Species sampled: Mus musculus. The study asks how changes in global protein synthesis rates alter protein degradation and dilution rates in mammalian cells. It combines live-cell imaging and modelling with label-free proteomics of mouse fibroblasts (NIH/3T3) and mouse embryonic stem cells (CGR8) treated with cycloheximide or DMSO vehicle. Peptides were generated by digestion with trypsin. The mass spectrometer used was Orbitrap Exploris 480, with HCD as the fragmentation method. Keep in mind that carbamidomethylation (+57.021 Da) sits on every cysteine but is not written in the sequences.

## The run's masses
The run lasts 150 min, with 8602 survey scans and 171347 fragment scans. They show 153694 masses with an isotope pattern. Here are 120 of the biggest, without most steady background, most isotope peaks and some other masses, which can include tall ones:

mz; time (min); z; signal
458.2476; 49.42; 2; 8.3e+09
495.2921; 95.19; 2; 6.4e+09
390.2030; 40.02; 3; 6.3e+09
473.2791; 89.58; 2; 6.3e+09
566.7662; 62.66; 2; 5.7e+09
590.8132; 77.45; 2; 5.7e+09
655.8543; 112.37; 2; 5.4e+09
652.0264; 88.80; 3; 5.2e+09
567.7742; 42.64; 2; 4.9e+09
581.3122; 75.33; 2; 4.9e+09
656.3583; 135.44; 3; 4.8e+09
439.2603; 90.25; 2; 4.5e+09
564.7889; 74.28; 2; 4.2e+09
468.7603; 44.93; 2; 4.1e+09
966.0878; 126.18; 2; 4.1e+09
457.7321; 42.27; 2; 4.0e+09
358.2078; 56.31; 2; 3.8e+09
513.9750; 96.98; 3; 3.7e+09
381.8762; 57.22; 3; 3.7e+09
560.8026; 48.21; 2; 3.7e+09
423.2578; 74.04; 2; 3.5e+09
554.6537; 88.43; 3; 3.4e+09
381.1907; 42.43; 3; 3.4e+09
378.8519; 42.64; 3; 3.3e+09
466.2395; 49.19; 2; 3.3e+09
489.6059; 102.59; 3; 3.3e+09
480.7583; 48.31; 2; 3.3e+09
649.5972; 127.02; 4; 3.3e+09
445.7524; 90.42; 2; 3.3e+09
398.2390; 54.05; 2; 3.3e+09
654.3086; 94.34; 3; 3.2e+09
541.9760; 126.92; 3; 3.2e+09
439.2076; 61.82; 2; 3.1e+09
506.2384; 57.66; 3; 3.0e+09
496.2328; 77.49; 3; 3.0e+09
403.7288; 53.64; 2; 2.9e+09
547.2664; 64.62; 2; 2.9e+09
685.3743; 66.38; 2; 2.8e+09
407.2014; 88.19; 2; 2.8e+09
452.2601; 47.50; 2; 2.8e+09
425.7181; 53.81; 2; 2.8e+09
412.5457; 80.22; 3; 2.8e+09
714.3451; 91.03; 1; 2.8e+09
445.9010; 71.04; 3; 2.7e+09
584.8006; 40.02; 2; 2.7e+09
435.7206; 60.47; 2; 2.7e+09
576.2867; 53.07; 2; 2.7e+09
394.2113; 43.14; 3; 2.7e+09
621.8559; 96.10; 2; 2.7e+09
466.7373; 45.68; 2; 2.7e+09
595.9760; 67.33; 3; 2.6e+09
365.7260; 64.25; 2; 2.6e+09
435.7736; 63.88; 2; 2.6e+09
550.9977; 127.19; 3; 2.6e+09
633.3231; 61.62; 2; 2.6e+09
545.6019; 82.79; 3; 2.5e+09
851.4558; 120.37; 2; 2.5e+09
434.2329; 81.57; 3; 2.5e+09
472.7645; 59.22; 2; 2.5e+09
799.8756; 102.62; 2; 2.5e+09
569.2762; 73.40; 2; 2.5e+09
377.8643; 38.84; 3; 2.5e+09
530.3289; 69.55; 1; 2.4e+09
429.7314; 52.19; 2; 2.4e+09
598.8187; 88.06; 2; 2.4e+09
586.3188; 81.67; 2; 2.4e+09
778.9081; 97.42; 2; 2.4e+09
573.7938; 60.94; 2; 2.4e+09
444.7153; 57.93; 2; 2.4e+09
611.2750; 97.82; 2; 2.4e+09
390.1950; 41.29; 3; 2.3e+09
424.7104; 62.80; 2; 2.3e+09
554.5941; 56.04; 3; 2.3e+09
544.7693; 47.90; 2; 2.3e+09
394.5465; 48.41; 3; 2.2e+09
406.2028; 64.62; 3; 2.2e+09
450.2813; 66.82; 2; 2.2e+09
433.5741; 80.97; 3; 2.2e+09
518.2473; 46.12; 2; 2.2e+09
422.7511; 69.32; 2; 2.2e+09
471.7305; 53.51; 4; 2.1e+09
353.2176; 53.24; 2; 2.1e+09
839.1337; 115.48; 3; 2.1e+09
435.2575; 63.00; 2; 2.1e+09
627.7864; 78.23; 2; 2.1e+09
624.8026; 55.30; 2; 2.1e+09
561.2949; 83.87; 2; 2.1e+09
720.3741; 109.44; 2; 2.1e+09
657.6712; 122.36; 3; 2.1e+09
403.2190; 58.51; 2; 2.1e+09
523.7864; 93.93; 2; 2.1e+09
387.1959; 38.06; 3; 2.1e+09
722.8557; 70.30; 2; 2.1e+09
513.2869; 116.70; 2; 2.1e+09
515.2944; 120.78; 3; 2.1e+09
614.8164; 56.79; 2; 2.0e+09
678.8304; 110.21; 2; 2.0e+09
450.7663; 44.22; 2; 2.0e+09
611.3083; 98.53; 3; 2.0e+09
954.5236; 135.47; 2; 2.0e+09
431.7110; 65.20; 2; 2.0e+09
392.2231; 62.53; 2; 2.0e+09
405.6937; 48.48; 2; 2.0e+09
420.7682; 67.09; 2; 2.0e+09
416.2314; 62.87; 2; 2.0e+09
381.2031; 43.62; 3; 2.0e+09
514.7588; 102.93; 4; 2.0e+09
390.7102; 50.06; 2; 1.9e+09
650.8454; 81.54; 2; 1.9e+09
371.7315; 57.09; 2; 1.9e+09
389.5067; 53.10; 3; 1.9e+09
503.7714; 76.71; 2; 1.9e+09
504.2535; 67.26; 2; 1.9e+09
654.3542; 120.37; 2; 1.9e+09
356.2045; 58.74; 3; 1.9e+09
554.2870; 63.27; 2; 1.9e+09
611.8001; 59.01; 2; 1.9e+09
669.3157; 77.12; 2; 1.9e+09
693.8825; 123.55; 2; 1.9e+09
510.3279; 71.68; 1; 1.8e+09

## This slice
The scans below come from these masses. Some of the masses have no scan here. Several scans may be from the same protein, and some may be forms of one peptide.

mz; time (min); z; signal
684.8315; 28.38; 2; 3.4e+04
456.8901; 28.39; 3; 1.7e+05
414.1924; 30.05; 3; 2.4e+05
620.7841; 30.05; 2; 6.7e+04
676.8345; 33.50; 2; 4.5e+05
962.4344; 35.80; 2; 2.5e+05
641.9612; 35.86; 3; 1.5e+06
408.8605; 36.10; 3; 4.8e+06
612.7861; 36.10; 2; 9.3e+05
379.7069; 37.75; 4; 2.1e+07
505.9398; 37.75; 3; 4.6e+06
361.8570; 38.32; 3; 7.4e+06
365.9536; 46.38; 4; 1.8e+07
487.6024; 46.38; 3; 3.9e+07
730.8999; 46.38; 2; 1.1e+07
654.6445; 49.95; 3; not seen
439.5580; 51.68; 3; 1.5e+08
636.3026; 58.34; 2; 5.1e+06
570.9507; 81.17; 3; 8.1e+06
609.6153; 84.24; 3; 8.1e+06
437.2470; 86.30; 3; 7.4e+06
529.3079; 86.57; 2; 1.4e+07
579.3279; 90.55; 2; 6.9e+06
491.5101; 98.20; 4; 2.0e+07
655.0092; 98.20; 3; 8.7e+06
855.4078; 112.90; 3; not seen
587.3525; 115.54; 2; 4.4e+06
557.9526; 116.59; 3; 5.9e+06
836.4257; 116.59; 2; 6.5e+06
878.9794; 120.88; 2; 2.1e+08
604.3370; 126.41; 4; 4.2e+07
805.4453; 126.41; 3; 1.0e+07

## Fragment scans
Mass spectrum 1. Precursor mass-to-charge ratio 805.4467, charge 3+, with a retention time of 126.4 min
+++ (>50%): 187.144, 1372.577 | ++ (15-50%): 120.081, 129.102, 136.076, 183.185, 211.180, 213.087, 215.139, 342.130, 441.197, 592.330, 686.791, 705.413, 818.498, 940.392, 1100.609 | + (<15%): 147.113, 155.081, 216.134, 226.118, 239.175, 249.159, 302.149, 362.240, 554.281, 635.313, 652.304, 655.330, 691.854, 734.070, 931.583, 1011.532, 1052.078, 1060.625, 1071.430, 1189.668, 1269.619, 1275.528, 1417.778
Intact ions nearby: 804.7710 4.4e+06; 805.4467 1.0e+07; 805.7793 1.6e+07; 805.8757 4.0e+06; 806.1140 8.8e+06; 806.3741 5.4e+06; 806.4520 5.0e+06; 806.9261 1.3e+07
Sequence: TLPDEVLTKEVEELILTESKK (0.99)
Assigned peaks:
  187.14 a(2)
  705.41 y(6)
  1100.61 y(19)^2
  342.13 PDE internal
  129.10 y(1)-H2O
  818.50 y(7)
  592.33 y(5)
  441.20 PDEV internal
  215.14 b(2)
  213.09 PD internal
  554.28 PDEVL internal
  1189.67 y(10)
  734.07 y(19)^3
  931.58 y(8)
  1417.78 y(12)
  1052.08 y(18)^2
  1060.63 y(9)
  655.33 b(6)
  362.24 y(3)
  147.11 y(1)
  216.13 SK internal

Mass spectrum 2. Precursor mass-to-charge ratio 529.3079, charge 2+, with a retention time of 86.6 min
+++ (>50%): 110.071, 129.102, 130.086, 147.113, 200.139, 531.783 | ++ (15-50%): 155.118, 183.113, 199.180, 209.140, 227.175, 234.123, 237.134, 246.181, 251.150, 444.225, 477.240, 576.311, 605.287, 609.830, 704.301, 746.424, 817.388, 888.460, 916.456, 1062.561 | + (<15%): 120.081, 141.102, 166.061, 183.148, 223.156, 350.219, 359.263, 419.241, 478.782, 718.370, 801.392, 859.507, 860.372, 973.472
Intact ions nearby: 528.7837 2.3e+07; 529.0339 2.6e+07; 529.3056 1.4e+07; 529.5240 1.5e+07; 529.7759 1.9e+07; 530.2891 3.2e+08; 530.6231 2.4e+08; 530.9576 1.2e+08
Sequence: TPLCNILVK (0.99)
Assigned peaks:
  147.11 y(1)
  129.10 y(1)-H2O
  130.09 y(1)-NH3
  246.18 y(2)
  746.42 y(6)
  478.78 y(8)^2
  859.51 y(7)
  359.26 y(3)

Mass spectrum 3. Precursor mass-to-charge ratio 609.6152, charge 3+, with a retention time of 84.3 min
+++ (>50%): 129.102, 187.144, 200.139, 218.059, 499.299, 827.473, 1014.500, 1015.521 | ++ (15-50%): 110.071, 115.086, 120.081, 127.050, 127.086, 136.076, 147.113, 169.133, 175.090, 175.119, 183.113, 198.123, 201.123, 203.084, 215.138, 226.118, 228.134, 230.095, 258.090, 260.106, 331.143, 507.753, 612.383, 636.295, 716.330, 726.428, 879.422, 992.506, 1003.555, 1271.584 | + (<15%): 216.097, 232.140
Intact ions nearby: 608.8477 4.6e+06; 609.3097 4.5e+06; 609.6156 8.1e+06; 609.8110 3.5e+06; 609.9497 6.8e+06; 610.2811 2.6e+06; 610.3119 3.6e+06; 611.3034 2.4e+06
Sequence: CGLPQPCPEEHLSFR (0.90)
Assigned peaks:
  1014.50 y(8)
  218.06 b(2)
  1271.58 y(10)
  110.07 imm. H
  331.14 b(3)
  175.12 y(1)
  120.08 imm. F
  636.30 y(10)^2
  507.75 y(8)^2

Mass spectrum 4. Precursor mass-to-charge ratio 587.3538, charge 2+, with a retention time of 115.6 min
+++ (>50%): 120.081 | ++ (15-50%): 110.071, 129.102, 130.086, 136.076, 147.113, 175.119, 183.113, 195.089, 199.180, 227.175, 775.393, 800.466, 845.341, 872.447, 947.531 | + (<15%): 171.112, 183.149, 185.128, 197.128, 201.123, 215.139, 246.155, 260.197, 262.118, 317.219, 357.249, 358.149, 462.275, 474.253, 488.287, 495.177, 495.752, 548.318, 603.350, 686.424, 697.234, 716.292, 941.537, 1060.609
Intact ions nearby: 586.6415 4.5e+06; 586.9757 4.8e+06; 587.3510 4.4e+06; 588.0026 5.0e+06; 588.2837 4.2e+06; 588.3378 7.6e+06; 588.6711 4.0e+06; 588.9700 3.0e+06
Sequence: ILFNVVLEAR (0.99)
Assigned peaks:
  120.08 imm. F
  947.53 y(8)
  199.18 a(2)
  175.12 y(1)
  800.47 y(7)
  227.18 b(2)
  686.42 b(6)
  488.29 b(4)
  246.16 y(2)
  1060.61 y(9)

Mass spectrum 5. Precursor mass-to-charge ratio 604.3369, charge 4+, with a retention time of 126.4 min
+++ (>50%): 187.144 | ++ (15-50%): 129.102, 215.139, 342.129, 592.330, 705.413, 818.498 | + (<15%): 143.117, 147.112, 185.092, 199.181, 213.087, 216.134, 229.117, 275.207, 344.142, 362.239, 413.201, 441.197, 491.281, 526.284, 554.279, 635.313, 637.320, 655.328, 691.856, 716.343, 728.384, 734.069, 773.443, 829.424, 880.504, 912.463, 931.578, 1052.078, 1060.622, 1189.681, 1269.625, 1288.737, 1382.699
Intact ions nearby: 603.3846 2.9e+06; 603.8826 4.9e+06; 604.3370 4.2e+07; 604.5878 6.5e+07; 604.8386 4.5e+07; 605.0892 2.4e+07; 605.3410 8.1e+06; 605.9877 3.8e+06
Same neutral mass as scan 1, at another charge and at about the same time. The peaks in common include scan 1's y(3), y(5), y(6), y(7), y(8), y(9), y(18)^2 and y(19)^3.
Sequence: TLPDEVLTKEVEELILTESKK (0.99)
Assigned peaks:
  187.14 a(2)
  705.41 y(6)
  592.33 y(5)
  129.10 y(1)-H2O
  215.14 b(2)
  818.50 y(7)
  342.13 PDE internal
  441.20 PDEV internal
  213.09 PD internal
  216.13 SK internal
  362.24 y(3)
  931.58 y(8)
  554.28 PDEVL internal
  185.09 PD-CO internal
  655.33 b(6)
  491.28 y(4)
  1060.62 y(9)
  1288.74 y(11)
  880.50 y(15)^2
  637.32 b(6)-H2O
  147.11 y(1)
  734.07 y(19)^3
  344.14 DEV internal
  275.21 y(2)
  1052.08 y(18)^2
  773.44 y(13)^2
  229.12 EV internal

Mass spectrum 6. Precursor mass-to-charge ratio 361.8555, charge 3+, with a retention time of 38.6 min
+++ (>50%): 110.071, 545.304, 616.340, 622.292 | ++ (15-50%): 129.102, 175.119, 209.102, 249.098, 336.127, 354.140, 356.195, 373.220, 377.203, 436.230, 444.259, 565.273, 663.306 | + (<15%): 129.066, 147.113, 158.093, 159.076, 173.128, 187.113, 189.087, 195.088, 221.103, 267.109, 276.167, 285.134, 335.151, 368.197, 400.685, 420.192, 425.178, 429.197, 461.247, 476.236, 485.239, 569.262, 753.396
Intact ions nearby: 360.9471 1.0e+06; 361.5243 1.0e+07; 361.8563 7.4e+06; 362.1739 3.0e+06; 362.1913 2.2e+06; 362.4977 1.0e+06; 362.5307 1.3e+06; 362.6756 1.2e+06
Sequence: LLGHSDQASR (0.95)
Assigned peaks:
  110.07 imm. H
  175.12 y(1)
  663.31 y(6)
  400.69 y(7)^2
  461.25 y(4)
  429.20 y(8)^2
  158.09 y(1)-NH3
  420.19 y(8)-H2O^2
Looks chimeric with: LSEHATAPTR, 3+, precursor 361.52. Ions: y(2) 276.17, y(3) 373.22, y(4) 444.26, y(5) 545.30, y(6) 616.34, y(7) 753.40

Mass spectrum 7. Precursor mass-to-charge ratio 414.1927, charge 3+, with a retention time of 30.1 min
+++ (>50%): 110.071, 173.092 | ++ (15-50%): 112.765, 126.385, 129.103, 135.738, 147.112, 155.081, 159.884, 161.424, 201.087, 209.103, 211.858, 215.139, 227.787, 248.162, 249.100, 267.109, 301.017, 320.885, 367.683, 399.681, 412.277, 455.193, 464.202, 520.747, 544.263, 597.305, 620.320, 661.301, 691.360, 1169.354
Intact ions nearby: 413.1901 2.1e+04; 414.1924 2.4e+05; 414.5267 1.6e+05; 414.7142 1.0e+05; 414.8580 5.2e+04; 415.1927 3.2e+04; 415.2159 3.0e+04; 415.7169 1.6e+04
Sequence: AEIEHHEM[+15.9949]TK (0.99)
Assigned peaks:
  110.07 imm. H
  173.09 a(2)
  661.30 y(5)
  201.09 b(2)
  267.11 EH internal
  520.75 y(8)^2
  129.10 y(1)-H2O
  147.11 y(1)
  248.16 y(2)
  464.20 y(7)^2
  367.68 y(6)-CH4SO^2
  399.68 y(6)^2
  455.19 y(7)-H2O^2
  249.10 EH-H2O internal

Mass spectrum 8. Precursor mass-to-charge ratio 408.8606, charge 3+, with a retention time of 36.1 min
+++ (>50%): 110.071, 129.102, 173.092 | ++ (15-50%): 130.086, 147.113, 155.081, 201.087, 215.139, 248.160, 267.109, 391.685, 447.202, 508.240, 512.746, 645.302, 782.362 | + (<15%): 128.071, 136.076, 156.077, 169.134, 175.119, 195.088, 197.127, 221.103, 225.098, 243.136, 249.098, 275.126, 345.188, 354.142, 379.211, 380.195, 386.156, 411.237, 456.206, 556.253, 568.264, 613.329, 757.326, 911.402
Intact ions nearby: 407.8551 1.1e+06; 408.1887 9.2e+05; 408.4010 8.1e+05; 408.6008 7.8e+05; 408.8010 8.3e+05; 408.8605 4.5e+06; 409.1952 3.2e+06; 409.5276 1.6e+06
Compared with scan 7, this peptide measures about 16.00 Da lighter. Shared peaks include scan 7's b(2), y(1) and y(2). Shifted by that mass, divided by the ion's charge: scan 7's y(5) to 645.30, y(6)^2 to 391.69, y(7)^2 to 456.21, y(8)^2 to 512.75.
Sequence: AEIEHHEMTK (0.99)
Assigned peaks:
  110.07 imm. H
  173.09 a(2)
  129.10 y(1)-H2O
  147.11 y(1)
  391.69 y(6)^2
  645.30 y(5)
  130.09 y(1)-NH3
  201.09 b(2)
  267.11 EH internal
  248.16 y(2)
  782.36 y(6)
  508.24 y(4)
  512.75 y(8)^2
  447.20 y(7)-H2O^2
  456.21 y(7)^2
  911.40 y(7)
  568.26 y(9)-H2O^2
  380.20 IEH internal
  249.10 EH-H2O internal
  275.13 HH internal

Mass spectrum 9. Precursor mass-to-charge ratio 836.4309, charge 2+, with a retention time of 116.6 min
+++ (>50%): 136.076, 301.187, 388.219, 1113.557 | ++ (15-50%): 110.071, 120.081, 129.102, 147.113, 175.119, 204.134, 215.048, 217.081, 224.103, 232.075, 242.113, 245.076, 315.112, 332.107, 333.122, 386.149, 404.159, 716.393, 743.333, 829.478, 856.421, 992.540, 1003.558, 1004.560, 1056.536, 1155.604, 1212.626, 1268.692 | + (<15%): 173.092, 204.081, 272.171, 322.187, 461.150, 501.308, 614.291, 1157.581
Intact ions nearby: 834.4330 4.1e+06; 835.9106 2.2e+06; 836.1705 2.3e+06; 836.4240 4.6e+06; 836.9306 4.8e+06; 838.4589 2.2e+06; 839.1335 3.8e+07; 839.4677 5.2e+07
Sequence: ACTALYYLSQLSPGK (0.90)
Assigned peaks:
  301.19 y(3)
  388.22 y(4)
  136.08 imm. Y
  1155.60 y(10)
  992.54 y(9)
  315.11 b(3)-H2O
  129.10 y(1)-H2O
  386.15 b(4)-H2O
  716.39 y(7)
  232.08 b(2)
  333.12 b(3)
  242.11 SPG internal
  829.48 y(8)
  147.11 y(1)
  404.16 b(4)
  204.13 y(2)
  224.10 SPG-H2O internal
  1268.69 y(11)
  173.09 TA internal
  501.31 y(5)
  204.08 a(2)

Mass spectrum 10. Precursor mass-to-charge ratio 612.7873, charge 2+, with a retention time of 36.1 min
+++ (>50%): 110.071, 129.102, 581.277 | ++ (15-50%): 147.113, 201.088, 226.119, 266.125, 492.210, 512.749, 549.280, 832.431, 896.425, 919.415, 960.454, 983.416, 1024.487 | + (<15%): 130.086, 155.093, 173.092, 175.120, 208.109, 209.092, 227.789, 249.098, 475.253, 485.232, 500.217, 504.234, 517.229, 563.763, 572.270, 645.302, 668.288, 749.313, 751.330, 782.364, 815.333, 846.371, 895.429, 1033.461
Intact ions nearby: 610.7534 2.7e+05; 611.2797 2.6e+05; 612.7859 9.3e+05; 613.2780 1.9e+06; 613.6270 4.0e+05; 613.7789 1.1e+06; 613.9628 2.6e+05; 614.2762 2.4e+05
The same neutral mass as scan 8, in a different charge state and at about the same time. Shared peaks include that scan's b(2), y(1), y(5), y(6) and y(8)^2.
Sequence: AEIEHHEMTK (0.99)
Assigned peaks:
  129.10 y(1)-H2O
  110.07 imm. H
  147.11 y(1)
  1024.49 y(8)
  512.75 y(8)^2
  201.09 b(2)
  130.09 y(1)-NH3
  173.09 a(2)
  645.30 y(5)
  504.23 y(8)-NH3^2
  846.37 b(7)
  782.36 y(6)

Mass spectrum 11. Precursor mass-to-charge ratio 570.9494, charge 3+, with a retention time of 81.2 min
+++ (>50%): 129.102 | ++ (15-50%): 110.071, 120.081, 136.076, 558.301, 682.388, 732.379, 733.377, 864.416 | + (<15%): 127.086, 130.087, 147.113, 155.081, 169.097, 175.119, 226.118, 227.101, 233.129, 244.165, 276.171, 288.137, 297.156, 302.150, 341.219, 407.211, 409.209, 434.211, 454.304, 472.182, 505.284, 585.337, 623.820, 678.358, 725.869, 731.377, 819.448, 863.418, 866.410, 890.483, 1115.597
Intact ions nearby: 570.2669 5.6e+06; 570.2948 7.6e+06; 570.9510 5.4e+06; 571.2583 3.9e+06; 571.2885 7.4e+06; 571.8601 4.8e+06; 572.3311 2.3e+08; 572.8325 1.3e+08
Sequence: YPGFMPQAHPGLGGGPK (0.99)
Assigned peaks:
  129.10 y(1)-H2O
  682.39 y(8)
  110.07 imm. H
  136.08 imm. Y
  558.30 y(12)^2
  120.08 imm. F
  147.11 y(1)
  302.15 PGF internal
  1115.60 y(12)
  623.82 y(13)^2
  130.09 y(1)-NH3
  244.17 y(2)
  819.45 y(9)
  890.48 y(10)
  297.16 PQA internal
  585.34 y(7)
  725.87 y(15)^2
  233.13 a(2)
  434.21 PQAH internal

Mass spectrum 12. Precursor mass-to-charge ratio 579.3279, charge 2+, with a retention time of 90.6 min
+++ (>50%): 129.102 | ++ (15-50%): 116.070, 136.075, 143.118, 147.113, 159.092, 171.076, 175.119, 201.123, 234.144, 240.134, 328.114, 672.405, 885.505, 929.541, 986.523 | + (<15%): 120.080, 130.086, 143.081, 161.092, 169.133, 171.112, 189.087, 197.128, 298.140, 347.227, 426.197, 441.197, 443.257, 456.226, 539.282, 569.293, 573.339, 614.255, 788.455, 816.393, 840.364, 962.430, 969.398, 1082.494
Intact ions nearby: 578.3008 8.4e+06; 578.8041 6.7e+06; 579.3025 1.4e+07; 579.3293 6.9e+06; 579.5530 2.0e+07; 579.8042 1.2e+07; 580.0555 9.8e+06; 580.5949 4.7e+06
Sequence: EVSGIVLEVGR (0.90)
Assigned peaks:
  201.12 a(2)
  175.12 y(1)
  929.54 y(9)
  672.41 y(6)
  573.34 y(5)
  298.14 b(3)-H2O

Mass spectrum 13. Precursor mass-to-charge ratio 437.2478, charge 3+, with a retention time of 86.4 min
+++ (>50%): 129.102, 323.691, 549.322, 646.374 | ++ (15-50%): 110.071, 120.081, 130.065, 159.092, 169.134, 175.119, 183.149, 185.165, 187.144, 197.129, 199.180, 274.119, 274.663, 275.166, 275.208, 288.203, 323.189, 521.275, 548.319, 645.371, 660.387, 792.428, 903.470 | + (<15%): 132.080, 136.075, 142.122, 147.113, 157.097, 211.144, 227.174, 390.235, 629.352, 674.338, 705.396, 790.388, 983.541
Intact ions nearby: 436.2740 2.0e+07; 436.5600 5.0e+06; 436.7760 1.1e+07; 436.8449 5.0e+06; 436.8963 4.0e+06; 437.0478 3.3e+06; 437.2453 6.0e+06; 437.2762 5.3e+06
Sequence: LPPVLYDIHSR (0.75)
Assigned peaks:
  110.07 imm. H
  175.12 y(1)
  903.47 y(7)
  183.15 a(2)
  136.08 imm. Y
  211.14 b(2)
  790.39 y(6)
Looks chimeric with: LTDWSALMDKK, 3+, precursor 436.56. Ions: y(1) 147.11, y(2) 275.21, y(3) 390.24, y(4) 521.28, y(6) 705.40, y(7) 792.43

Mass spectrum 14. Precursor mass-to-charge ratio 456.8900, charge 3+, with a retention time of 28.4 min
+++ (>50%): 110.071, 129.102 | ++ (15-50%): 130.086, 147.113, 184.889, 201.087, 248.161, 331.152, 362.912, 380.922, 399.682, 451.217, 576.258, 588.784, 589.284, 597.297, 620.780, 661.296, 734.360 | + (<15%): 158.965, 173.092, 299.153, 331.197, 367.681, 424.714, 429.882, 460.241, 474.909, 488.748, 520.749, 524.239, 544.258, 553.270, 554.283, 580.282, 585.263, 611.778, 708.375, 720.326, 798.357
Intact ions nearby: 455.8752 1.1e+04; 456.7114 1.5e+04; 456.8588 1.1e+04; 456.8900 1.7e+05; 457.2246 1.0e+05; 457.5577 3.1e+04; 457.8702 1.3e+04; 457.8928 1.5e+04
Against scan 7, the neutral mass is about 128.09 Da heavier. Shared peaks include scan 7's y(1), y(2), y(5), y(6)^2 and y(8)^2.
Sequence: KAEIEHHEM[+15.9949]TK (0.99)
Assigned peaks:
  129.10 y(1)-H2O
  110.07 imm. H
  620.78 y(10)^2
  589.28 y(10)-CH4SO^2 isotope
  588.78 y(10)-CH4SO^2
  661.30 y(5)
  451.22 parent-NH3^3
  331.15 y(5)^2
  147.11 y(1)
  130.09 y(1)-NH3
  597.30 y(5)-CH4SO
  399.68 y(6)^2
  201.09 AE internal
  248.16 y(2)
  576.26 y(9)-H2O^2
  734.36 y(6)-CH4SO
  585.26 y(9)^2
  798.36 y(6)
  173.09 AE-CO internal
  611.78 b(10)^2
  299.15 y(5)-CH4SO^2
  553.27 y(9)-CH4SO^2
  524.24 y(4)
  367.68 y(6)-CH4SO^2
  554.28 b(5)-NH3
  488.75 y(8)-CH4SO^2
  520.75 y(8)^2
  331.20 y(3)-CH4SO
  708.38 b(6)
  460.24 y(4)-CH4SO

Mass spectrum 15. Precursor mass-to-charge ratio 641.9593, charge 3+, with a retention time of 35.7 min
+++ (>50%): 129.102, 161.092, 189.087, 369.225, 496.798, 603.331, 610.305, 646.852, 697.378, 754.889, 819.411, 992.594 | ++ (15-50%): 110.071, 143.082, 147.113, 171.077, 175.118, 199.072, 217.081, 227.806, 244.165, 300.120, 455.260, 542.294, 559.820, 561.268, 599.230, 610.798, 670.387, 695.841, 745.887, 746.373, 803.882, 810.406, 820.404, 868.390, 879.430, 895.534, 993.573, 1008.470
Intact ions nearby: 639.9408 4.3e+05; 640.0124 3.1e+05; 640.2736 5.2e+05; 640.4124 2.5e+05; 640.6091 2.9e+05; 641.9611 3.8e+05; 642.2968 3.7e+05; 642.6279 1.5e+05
Sequence: TSEDTSSGS[+79.9663]PPKKSPGGPK (0.90) or TSEDTSS[+79.9663]GSPPKKSPGGPK (0.05)
Assigned peaks under the best match:
  496.80 y(10)^2
  646.85 y(14)-H3PO4^2
  161.09 a(2)
  189.09 b(2)
  697.38 y(15)-H3PO4^2
  754.89 y(16)-H3PO4^2
  129.10 y(1)-H2O
  819.41 y(17)-H3PO4^2
  603.33 y(13)-H3PO4^2
  992.59 y(10)
  171.08 b(2)-H2O
  559.82 y(12)-H3PO4^2
  542.29 y(6)
  695.84 y(14)^2
  300.12 b(3)-H2O
  217.08 SE internal
  803.88 y(16)^2
  147.11 y(1)
  199.07 SE-H2O internal
  895.53 y(9)
  868.39 y(17)^2
  670.39 y(7)
  455.26 y(5)
  244.17 y(2)

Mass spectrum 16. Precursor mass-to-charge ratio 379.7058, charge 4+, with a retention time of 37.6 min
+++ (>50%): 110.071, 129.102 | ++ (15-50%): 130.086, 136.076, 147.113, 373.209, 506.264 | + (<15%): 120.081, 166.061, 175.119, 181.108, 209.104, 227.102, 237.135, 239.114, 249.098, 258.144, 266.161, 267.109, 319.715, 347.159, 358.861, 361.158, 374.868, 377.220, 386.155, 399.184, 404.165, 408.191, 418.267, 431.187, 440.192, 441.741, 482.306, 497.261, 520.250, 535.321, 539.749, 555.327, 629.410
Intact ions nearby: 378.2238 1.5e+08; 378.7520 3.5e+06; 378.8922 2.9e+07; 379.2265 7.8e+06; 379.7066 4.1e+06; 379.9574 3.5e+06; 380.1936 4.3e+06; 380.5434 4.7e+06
Sequence: VHEHYLVHKPEK (0.90)
Assigned peaks:
  110.07 imm. H
  129.10 y(1)-H2O
  130.09 y(1)-NH3
  147.11 y(1)
  136.08 imm. Y
  373.21 y(3)
  237.14 b(2)
  386.16 HEH-H2O internal
  258.14 y(2)-H2O
  404.17 HEH internal

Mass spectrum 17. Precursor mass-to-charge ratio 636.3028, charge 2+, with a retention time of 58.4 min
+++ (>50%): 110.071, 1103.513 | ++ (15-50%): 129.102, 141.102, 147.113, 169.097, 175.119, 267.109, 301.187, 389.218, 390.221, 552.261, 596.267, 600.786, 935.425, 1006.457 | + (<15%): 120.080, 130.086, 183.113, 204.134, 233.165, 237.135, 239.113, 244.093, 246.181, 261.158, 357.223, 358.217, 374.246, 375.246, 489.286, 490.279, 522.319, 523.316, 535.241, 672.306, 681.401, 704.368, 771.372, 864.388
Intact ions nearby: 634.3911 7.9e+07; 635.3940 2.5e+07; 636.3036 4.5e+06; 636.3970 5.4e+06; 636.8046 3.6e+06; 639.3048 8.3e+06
Sequence: APPAANMESVER (0.99)
Assigned peaks:
  1103.51 y(10)
  141.10 a(2)
  600.79 y(11)^2
  169.10 b(2)
  175.12 y(1)
  552.26 y(10)^2
  935.43 y(8)
  1006.46 y(9)
  864.39 y(7)

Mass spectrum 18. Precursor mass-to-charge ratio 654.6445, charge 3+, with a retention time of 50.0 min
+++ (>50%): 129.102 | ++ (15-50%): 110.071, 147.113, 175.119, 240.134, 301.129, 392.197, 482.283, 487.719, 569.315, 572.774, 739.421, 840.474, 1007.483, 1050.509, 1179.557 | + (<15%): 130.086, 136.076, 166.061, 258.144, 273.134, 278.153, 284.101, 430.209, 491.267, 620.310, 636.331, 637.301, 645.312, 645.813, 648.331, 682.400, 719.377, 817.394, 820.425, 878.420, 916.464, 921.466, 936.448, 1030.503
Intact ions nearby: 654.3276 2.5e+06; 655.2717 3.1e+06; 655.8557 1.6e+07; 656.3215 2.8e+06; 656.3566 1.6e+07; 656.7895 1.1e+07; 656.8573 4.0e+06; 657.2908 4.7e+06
Sequence: EAEKSEDSSGTTGLSGLHR via the M+1 peak (0.90)
Assigned peaks:
  569.32 y(5)
  739.42 y(7)
  240.13 GLS-H2O internal
  110.07 imm. H
  175.12 y(1)
  840.47 y(8)
  482.28 y(4)
  258.14 GLS internal
  682.40 y(6)
  273.13 b(5)^2

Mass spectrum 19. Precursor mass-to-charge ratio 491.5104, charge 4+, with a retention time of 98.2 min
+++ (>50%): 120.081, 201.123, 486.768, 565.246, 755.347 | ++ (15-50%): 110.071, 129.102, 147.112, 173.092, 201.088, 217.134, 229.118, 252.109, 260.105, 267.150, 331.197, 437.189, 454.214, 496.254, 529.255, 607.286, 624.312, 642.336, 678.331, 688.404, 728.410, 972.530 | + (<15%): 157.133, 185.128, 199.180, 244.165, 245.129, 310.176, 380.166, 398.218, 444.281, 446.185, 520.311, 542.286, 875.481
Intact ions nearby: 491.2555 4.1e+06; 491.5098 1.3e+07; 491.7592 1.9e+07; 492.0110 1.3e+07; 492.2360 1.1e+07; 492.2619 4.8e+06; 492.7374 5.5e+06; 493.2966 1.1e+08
Sequence: NHQGQLIAEPFFHLPSK (0.99)
Assigned peaks:
  120.08 imm. F
  486.77 y(8)^2
  565.25 b(5)
  331.20 y(3)
  678.33 b(6)
  252.11 b(2)
  972.53 y(8)
  642.34 PFFHL internal
  173.09 AE-CO internal
  147.11 y(1)
  496.25 b(9)^2
  217.13 PF-CO internal
  129.10 y(1)-H2O
  728.41 y(6)
  437.19 b(4)
  201.09 AE internal
  529.26 PFFH internal
  110.07 imm. H
  245.13 PF internal
  444.28 y(4)
  875.48 y(7)
  380.17 b(3)
  542.29 y(9)-H2O^2
  398.22 FHL internal
  185.13 IA internal
  157.13 IA-CO internal

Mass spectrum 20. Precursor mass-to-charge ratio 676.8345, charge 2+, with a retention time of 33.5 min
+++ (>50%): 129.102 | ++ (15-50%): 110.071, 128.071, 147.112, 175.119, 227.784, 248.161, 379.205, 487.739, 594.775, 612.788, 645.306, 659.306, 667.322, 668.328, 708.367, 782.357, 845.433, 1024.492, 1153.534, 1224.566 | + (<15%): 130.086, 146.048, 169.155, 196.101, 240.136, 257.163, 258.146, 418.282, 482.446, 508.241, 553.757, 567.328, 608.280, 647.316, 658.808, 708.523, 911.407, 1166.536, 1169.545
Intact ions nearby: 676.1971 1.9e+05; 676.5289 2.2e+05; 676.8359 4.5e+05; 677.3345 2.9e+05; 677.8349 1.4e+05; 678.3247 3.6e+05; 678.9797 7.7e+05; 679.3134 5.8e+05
Against scan 14, this peptide measures about 15.99 Da lighter. Shared peaks include scan 14's b(6), y(1) and y(2). Shifted by that mass, divided by the ion's charge: scan 14's y(4) to 508.24, y(5) to 645.31, y(6) to 782.36, y(10)^2 to 612.79.
Sequence: KAEIEHHEMTK (0.99)
Assigned peaks:
  129.10 y(1)-H2O
  645.31 y(5)
  1224.57 y(10)
  612.79 y(10)^2
  1024.49 y(8)
  110.07 imm. H
  487.74 b(8)^2
  248.16 y(2)
  147.11 y(1)
  594.78 b(10)-H2O^2
  668.33 parent-NH3^2
  845.43 b(7)
  1153.53 y(9)
  708.37 b(6)
  782.36 y(6)
  379.21 y(3)
  508.24 y(4)
  911.41 y(7)
  130.09 y(1)-NH3

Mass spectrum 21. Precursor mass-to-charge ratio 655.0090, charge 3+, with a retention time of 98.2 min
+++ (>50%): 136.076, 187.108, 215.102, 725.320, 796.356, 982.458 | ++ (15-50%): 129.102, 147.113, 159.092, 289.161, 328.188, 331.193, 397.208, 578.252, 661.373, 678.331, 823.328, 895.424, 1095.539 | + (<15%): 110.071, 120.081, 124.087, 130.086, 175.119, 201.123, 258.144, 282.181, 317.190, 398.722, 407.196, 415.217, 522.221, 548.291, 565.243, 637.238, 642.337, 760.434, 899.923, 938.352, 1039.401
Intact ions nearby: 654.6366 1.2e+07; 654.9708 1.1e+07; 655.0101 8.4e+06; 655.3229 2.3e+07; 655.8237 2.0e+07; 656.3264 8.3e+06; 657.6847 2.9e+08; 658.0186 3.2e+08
Same neutral mass as scan 19, at another charge and at about the same time. Shared peaks include that scan's b(5), b(6), y(1) and y(3).
Sequence: NHQGQLIAEPFFHLPSK (0.90)
Assigned peaks:
  678.33 b(6)
  129.10 y(1)-H2O
  147.11 y(1)
  331.19 y(3)
  565.24 b(5)
  110.07 imm. H
  130.09 y(1)-NH3
  120.08 imm. F
Looks chimeric with: DVLSVAFSSDNR, 2+, precursor 655.32. Ions: y(1) 175.12, b(2) 215.10, y(2) 289.16, b(3) 328.19, b(4) 415.22, y(5) 578.25, y(6) 725.32, y(7) 796.36, y(8) 895.42, y(9) 982.46, y(10) 1095.54

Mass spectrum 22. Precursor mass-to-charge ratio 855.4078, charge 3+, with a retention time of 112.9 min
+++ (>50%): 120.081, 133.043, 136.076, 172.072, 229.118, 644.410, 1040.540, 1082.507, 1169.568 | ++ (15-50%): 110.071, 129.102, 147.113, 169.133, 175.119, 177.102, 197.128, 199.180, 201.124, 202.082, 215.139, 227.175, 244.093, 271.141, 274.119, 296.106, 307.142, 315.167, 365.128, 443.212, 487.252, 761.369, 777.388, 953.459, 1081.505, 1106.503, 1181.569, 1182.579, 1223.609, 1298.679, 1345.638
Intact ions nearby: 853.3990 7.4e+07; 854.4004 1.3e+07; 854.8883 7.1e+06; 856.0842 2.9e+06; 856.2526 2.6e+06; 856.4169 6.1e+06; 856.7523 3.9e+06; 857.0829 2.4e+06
Sequence: DFLSCRPTEIPENDILLCESR (0.55)
Assigned peaks:
  133.04 imm. C(cam)
  120.08 imm. F
  1345.64 y(11)
  175.12 y(1)
  1106.50 b(9)
  777.39 y(6)

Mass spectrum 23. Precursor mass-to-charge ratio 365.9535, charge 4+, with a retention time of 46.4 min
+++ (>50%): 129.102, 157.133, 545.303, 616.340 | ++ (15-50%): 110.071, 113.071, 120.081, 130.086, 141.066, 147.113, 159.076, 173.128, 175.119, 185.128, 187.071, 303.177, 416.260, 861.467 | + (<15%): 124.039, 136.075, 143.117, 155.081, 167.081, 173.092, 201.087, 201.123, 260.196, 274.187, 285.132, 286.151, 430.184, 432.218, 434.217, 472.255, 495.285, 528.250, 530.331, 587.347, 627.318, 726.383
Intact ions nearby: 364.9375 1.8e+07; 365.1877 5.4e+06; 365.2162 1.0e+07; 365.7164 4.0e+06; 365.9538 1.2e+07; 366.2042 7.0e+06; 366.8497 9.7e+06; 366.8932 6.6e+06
Sequence: TGEALKTEENKIK (0.99)
Assigned peaks:
  129.10 y(1)-H2O
  159.08 b(2)
  147.11 y(1)
  141.07 b(2)-H2O
  130.09 y(1)-NH3
  861.47 y(7)
  495.29 y(8)^2
  587.35 y(10)^2
  528.25 b(10)-H2O^2
  260.20 y(2)

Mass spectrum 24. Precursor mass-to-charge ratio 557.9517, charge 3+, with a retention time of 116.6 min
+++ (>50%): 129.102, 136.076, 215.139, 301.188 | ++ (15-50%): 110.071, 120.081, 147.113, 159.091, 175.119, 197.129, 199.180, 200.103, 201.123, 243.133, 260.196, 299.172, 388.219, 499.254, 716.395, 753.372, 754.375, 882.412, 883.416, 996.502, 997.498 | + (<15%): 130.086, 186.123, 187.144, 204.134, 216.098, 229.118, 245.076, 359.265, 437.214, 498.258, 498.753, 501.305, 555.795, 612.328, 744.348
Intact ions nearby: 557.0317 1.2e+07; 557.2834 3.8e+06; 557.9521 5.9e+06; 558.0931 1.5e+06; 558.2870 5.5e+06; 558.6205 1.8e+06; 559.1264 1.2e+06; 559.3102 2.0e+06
Same neutral mass as scan 9, at another charge and at about the same time. Recurring here: scan 9's y(1), y(2), y(3), y(4), y(5) and y(7).
Sequence: ACTALYYLSQLSPGK (0.90)
Assigned peaks:
  136.08 imm. Y
  129.10 y(1)-H2O
  301.19 y(3)
  716.40 y(7)
  147.11 y(1)
  388.22 y(4)
  501.31 y(5)
  130.09 y(1)-NH3
  204.13 y(2)
  186.12 y(2)-H2O
Looks chimeric with: DGKTLNDELEIIEGMKFDR, 4+, precursor 556.53. Ions: y(1) 175.12, y(3) 437.21, b(7) 744.35, y(6) 753.37, y(7) 882.41

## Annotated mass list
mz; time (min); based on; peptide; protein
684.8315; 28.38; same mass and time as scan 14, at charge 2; KAEIEHHEM[+15.9949]TK; Pbrm1
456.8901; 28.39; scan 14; KAEIEHHEM[+15.9949]TK; Pbrm1
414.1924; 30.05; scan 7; AEIEHHEM[+15.9949]TK; Pbrm1
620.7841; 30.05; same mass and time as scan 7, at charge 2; AEIEHHEM[+15.9949]TK; Pbrm1
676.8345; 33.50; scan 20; KAEIEHHEMTK; Pbrm1
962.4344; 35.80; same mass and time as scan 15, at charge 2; TSEDTSSGS[+79.9663]PPKKSPGGPK (site uncertain); Api5
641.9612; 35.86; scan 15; TSEDTSSGS[+79.9663]PPKKSPGGPK (site uncertain); Api5
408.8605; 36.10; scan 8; AEIEHHEMTK; Pbrm1
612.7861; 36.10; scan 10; AEIEHHEMTK; Pbrm1
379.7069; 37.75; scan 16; VHEHYLVHKPEK; Cryzl1
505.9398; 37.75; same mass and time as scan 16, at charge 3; VHEHYLVHKPEK; Cryzl1
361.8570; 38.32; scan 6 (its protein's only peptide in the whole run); LLGHSDQASR; Xylt2 (rests on one peptide)
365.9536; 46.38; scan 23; TGEALKTEENKIK; Api5
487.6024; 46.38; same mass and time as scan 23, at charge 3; TGEALKTEENKIK; Api5
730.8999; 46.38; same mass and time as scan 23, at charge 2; TGEALKTEENKIK; Api5
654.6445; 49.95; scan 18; EAEKSEDSSGTTGLSGLHR via the M+1 peak; Pbrm1
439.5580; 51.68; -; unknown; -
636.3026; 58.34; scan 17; APPAANMESVER; Dcaf5
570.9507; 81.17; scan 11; YPGFMPQAHPGLGGGPK; Ahdc1
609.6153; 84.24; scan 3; CGLPQPCPEEHLSFR; Fam3a
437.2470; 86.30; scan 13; LPPVLYDIHSR (uncertain); Dcaf5, if the peptide is right
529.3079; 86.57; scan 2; TPLCNILVK; Dpy19l1
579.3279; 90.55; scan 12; EVSGIVLEVGR; Cryzl1
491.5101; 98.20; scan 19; NHQGQLIAEPFFHLPSK; Pbrm1
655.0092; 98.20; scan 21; NHQGQLIAEPFFHLPSK; Pbrm1
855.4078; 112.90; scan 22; DFLSCRPTEIPENDILLCESR (uncertain); Pbrm1, if the peptide is right
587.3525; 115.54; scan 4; ILFNVVLEAR; Pbrm1
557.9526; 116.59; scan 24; ACTALYYLSQLSPGK; Cryzl1
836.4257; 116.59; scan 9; ACTALYYLSQLSPGK; Cryzl1
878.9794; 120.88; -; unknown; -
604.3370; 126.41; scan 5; TLPDEVLTKEVEELILTESKK; Api5
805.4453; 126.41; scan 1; TLPDEVLTKEVEELILTESKK; Api5

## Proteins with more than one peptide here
- Scans 1, 5, 15 and 23: 3 peptides of Apoptosis inhibitor 5 (Api5, O35841). These scans cover residues 161-181, 399-411 and 456-474 of its 504 residues.
- Scans 4, 7, 8, 10, 14, 18, 19, 20 and 21: 5 peptides of Protein polybromo-1 (Pbrm1, Q8BSQ9). These scans cover residues 284-294, 398-414, 525-534 and 927-945 of its 1634 residues. Scan 22 may belong here too.
- Scans 9, 12, 16 and 24: 3 peptides of Quinone oxidoreductase-like protein 1 (Cryzl1, Q921W4). These scans cover residues 65-75, 105-116 and 132-146 of its 348 residues.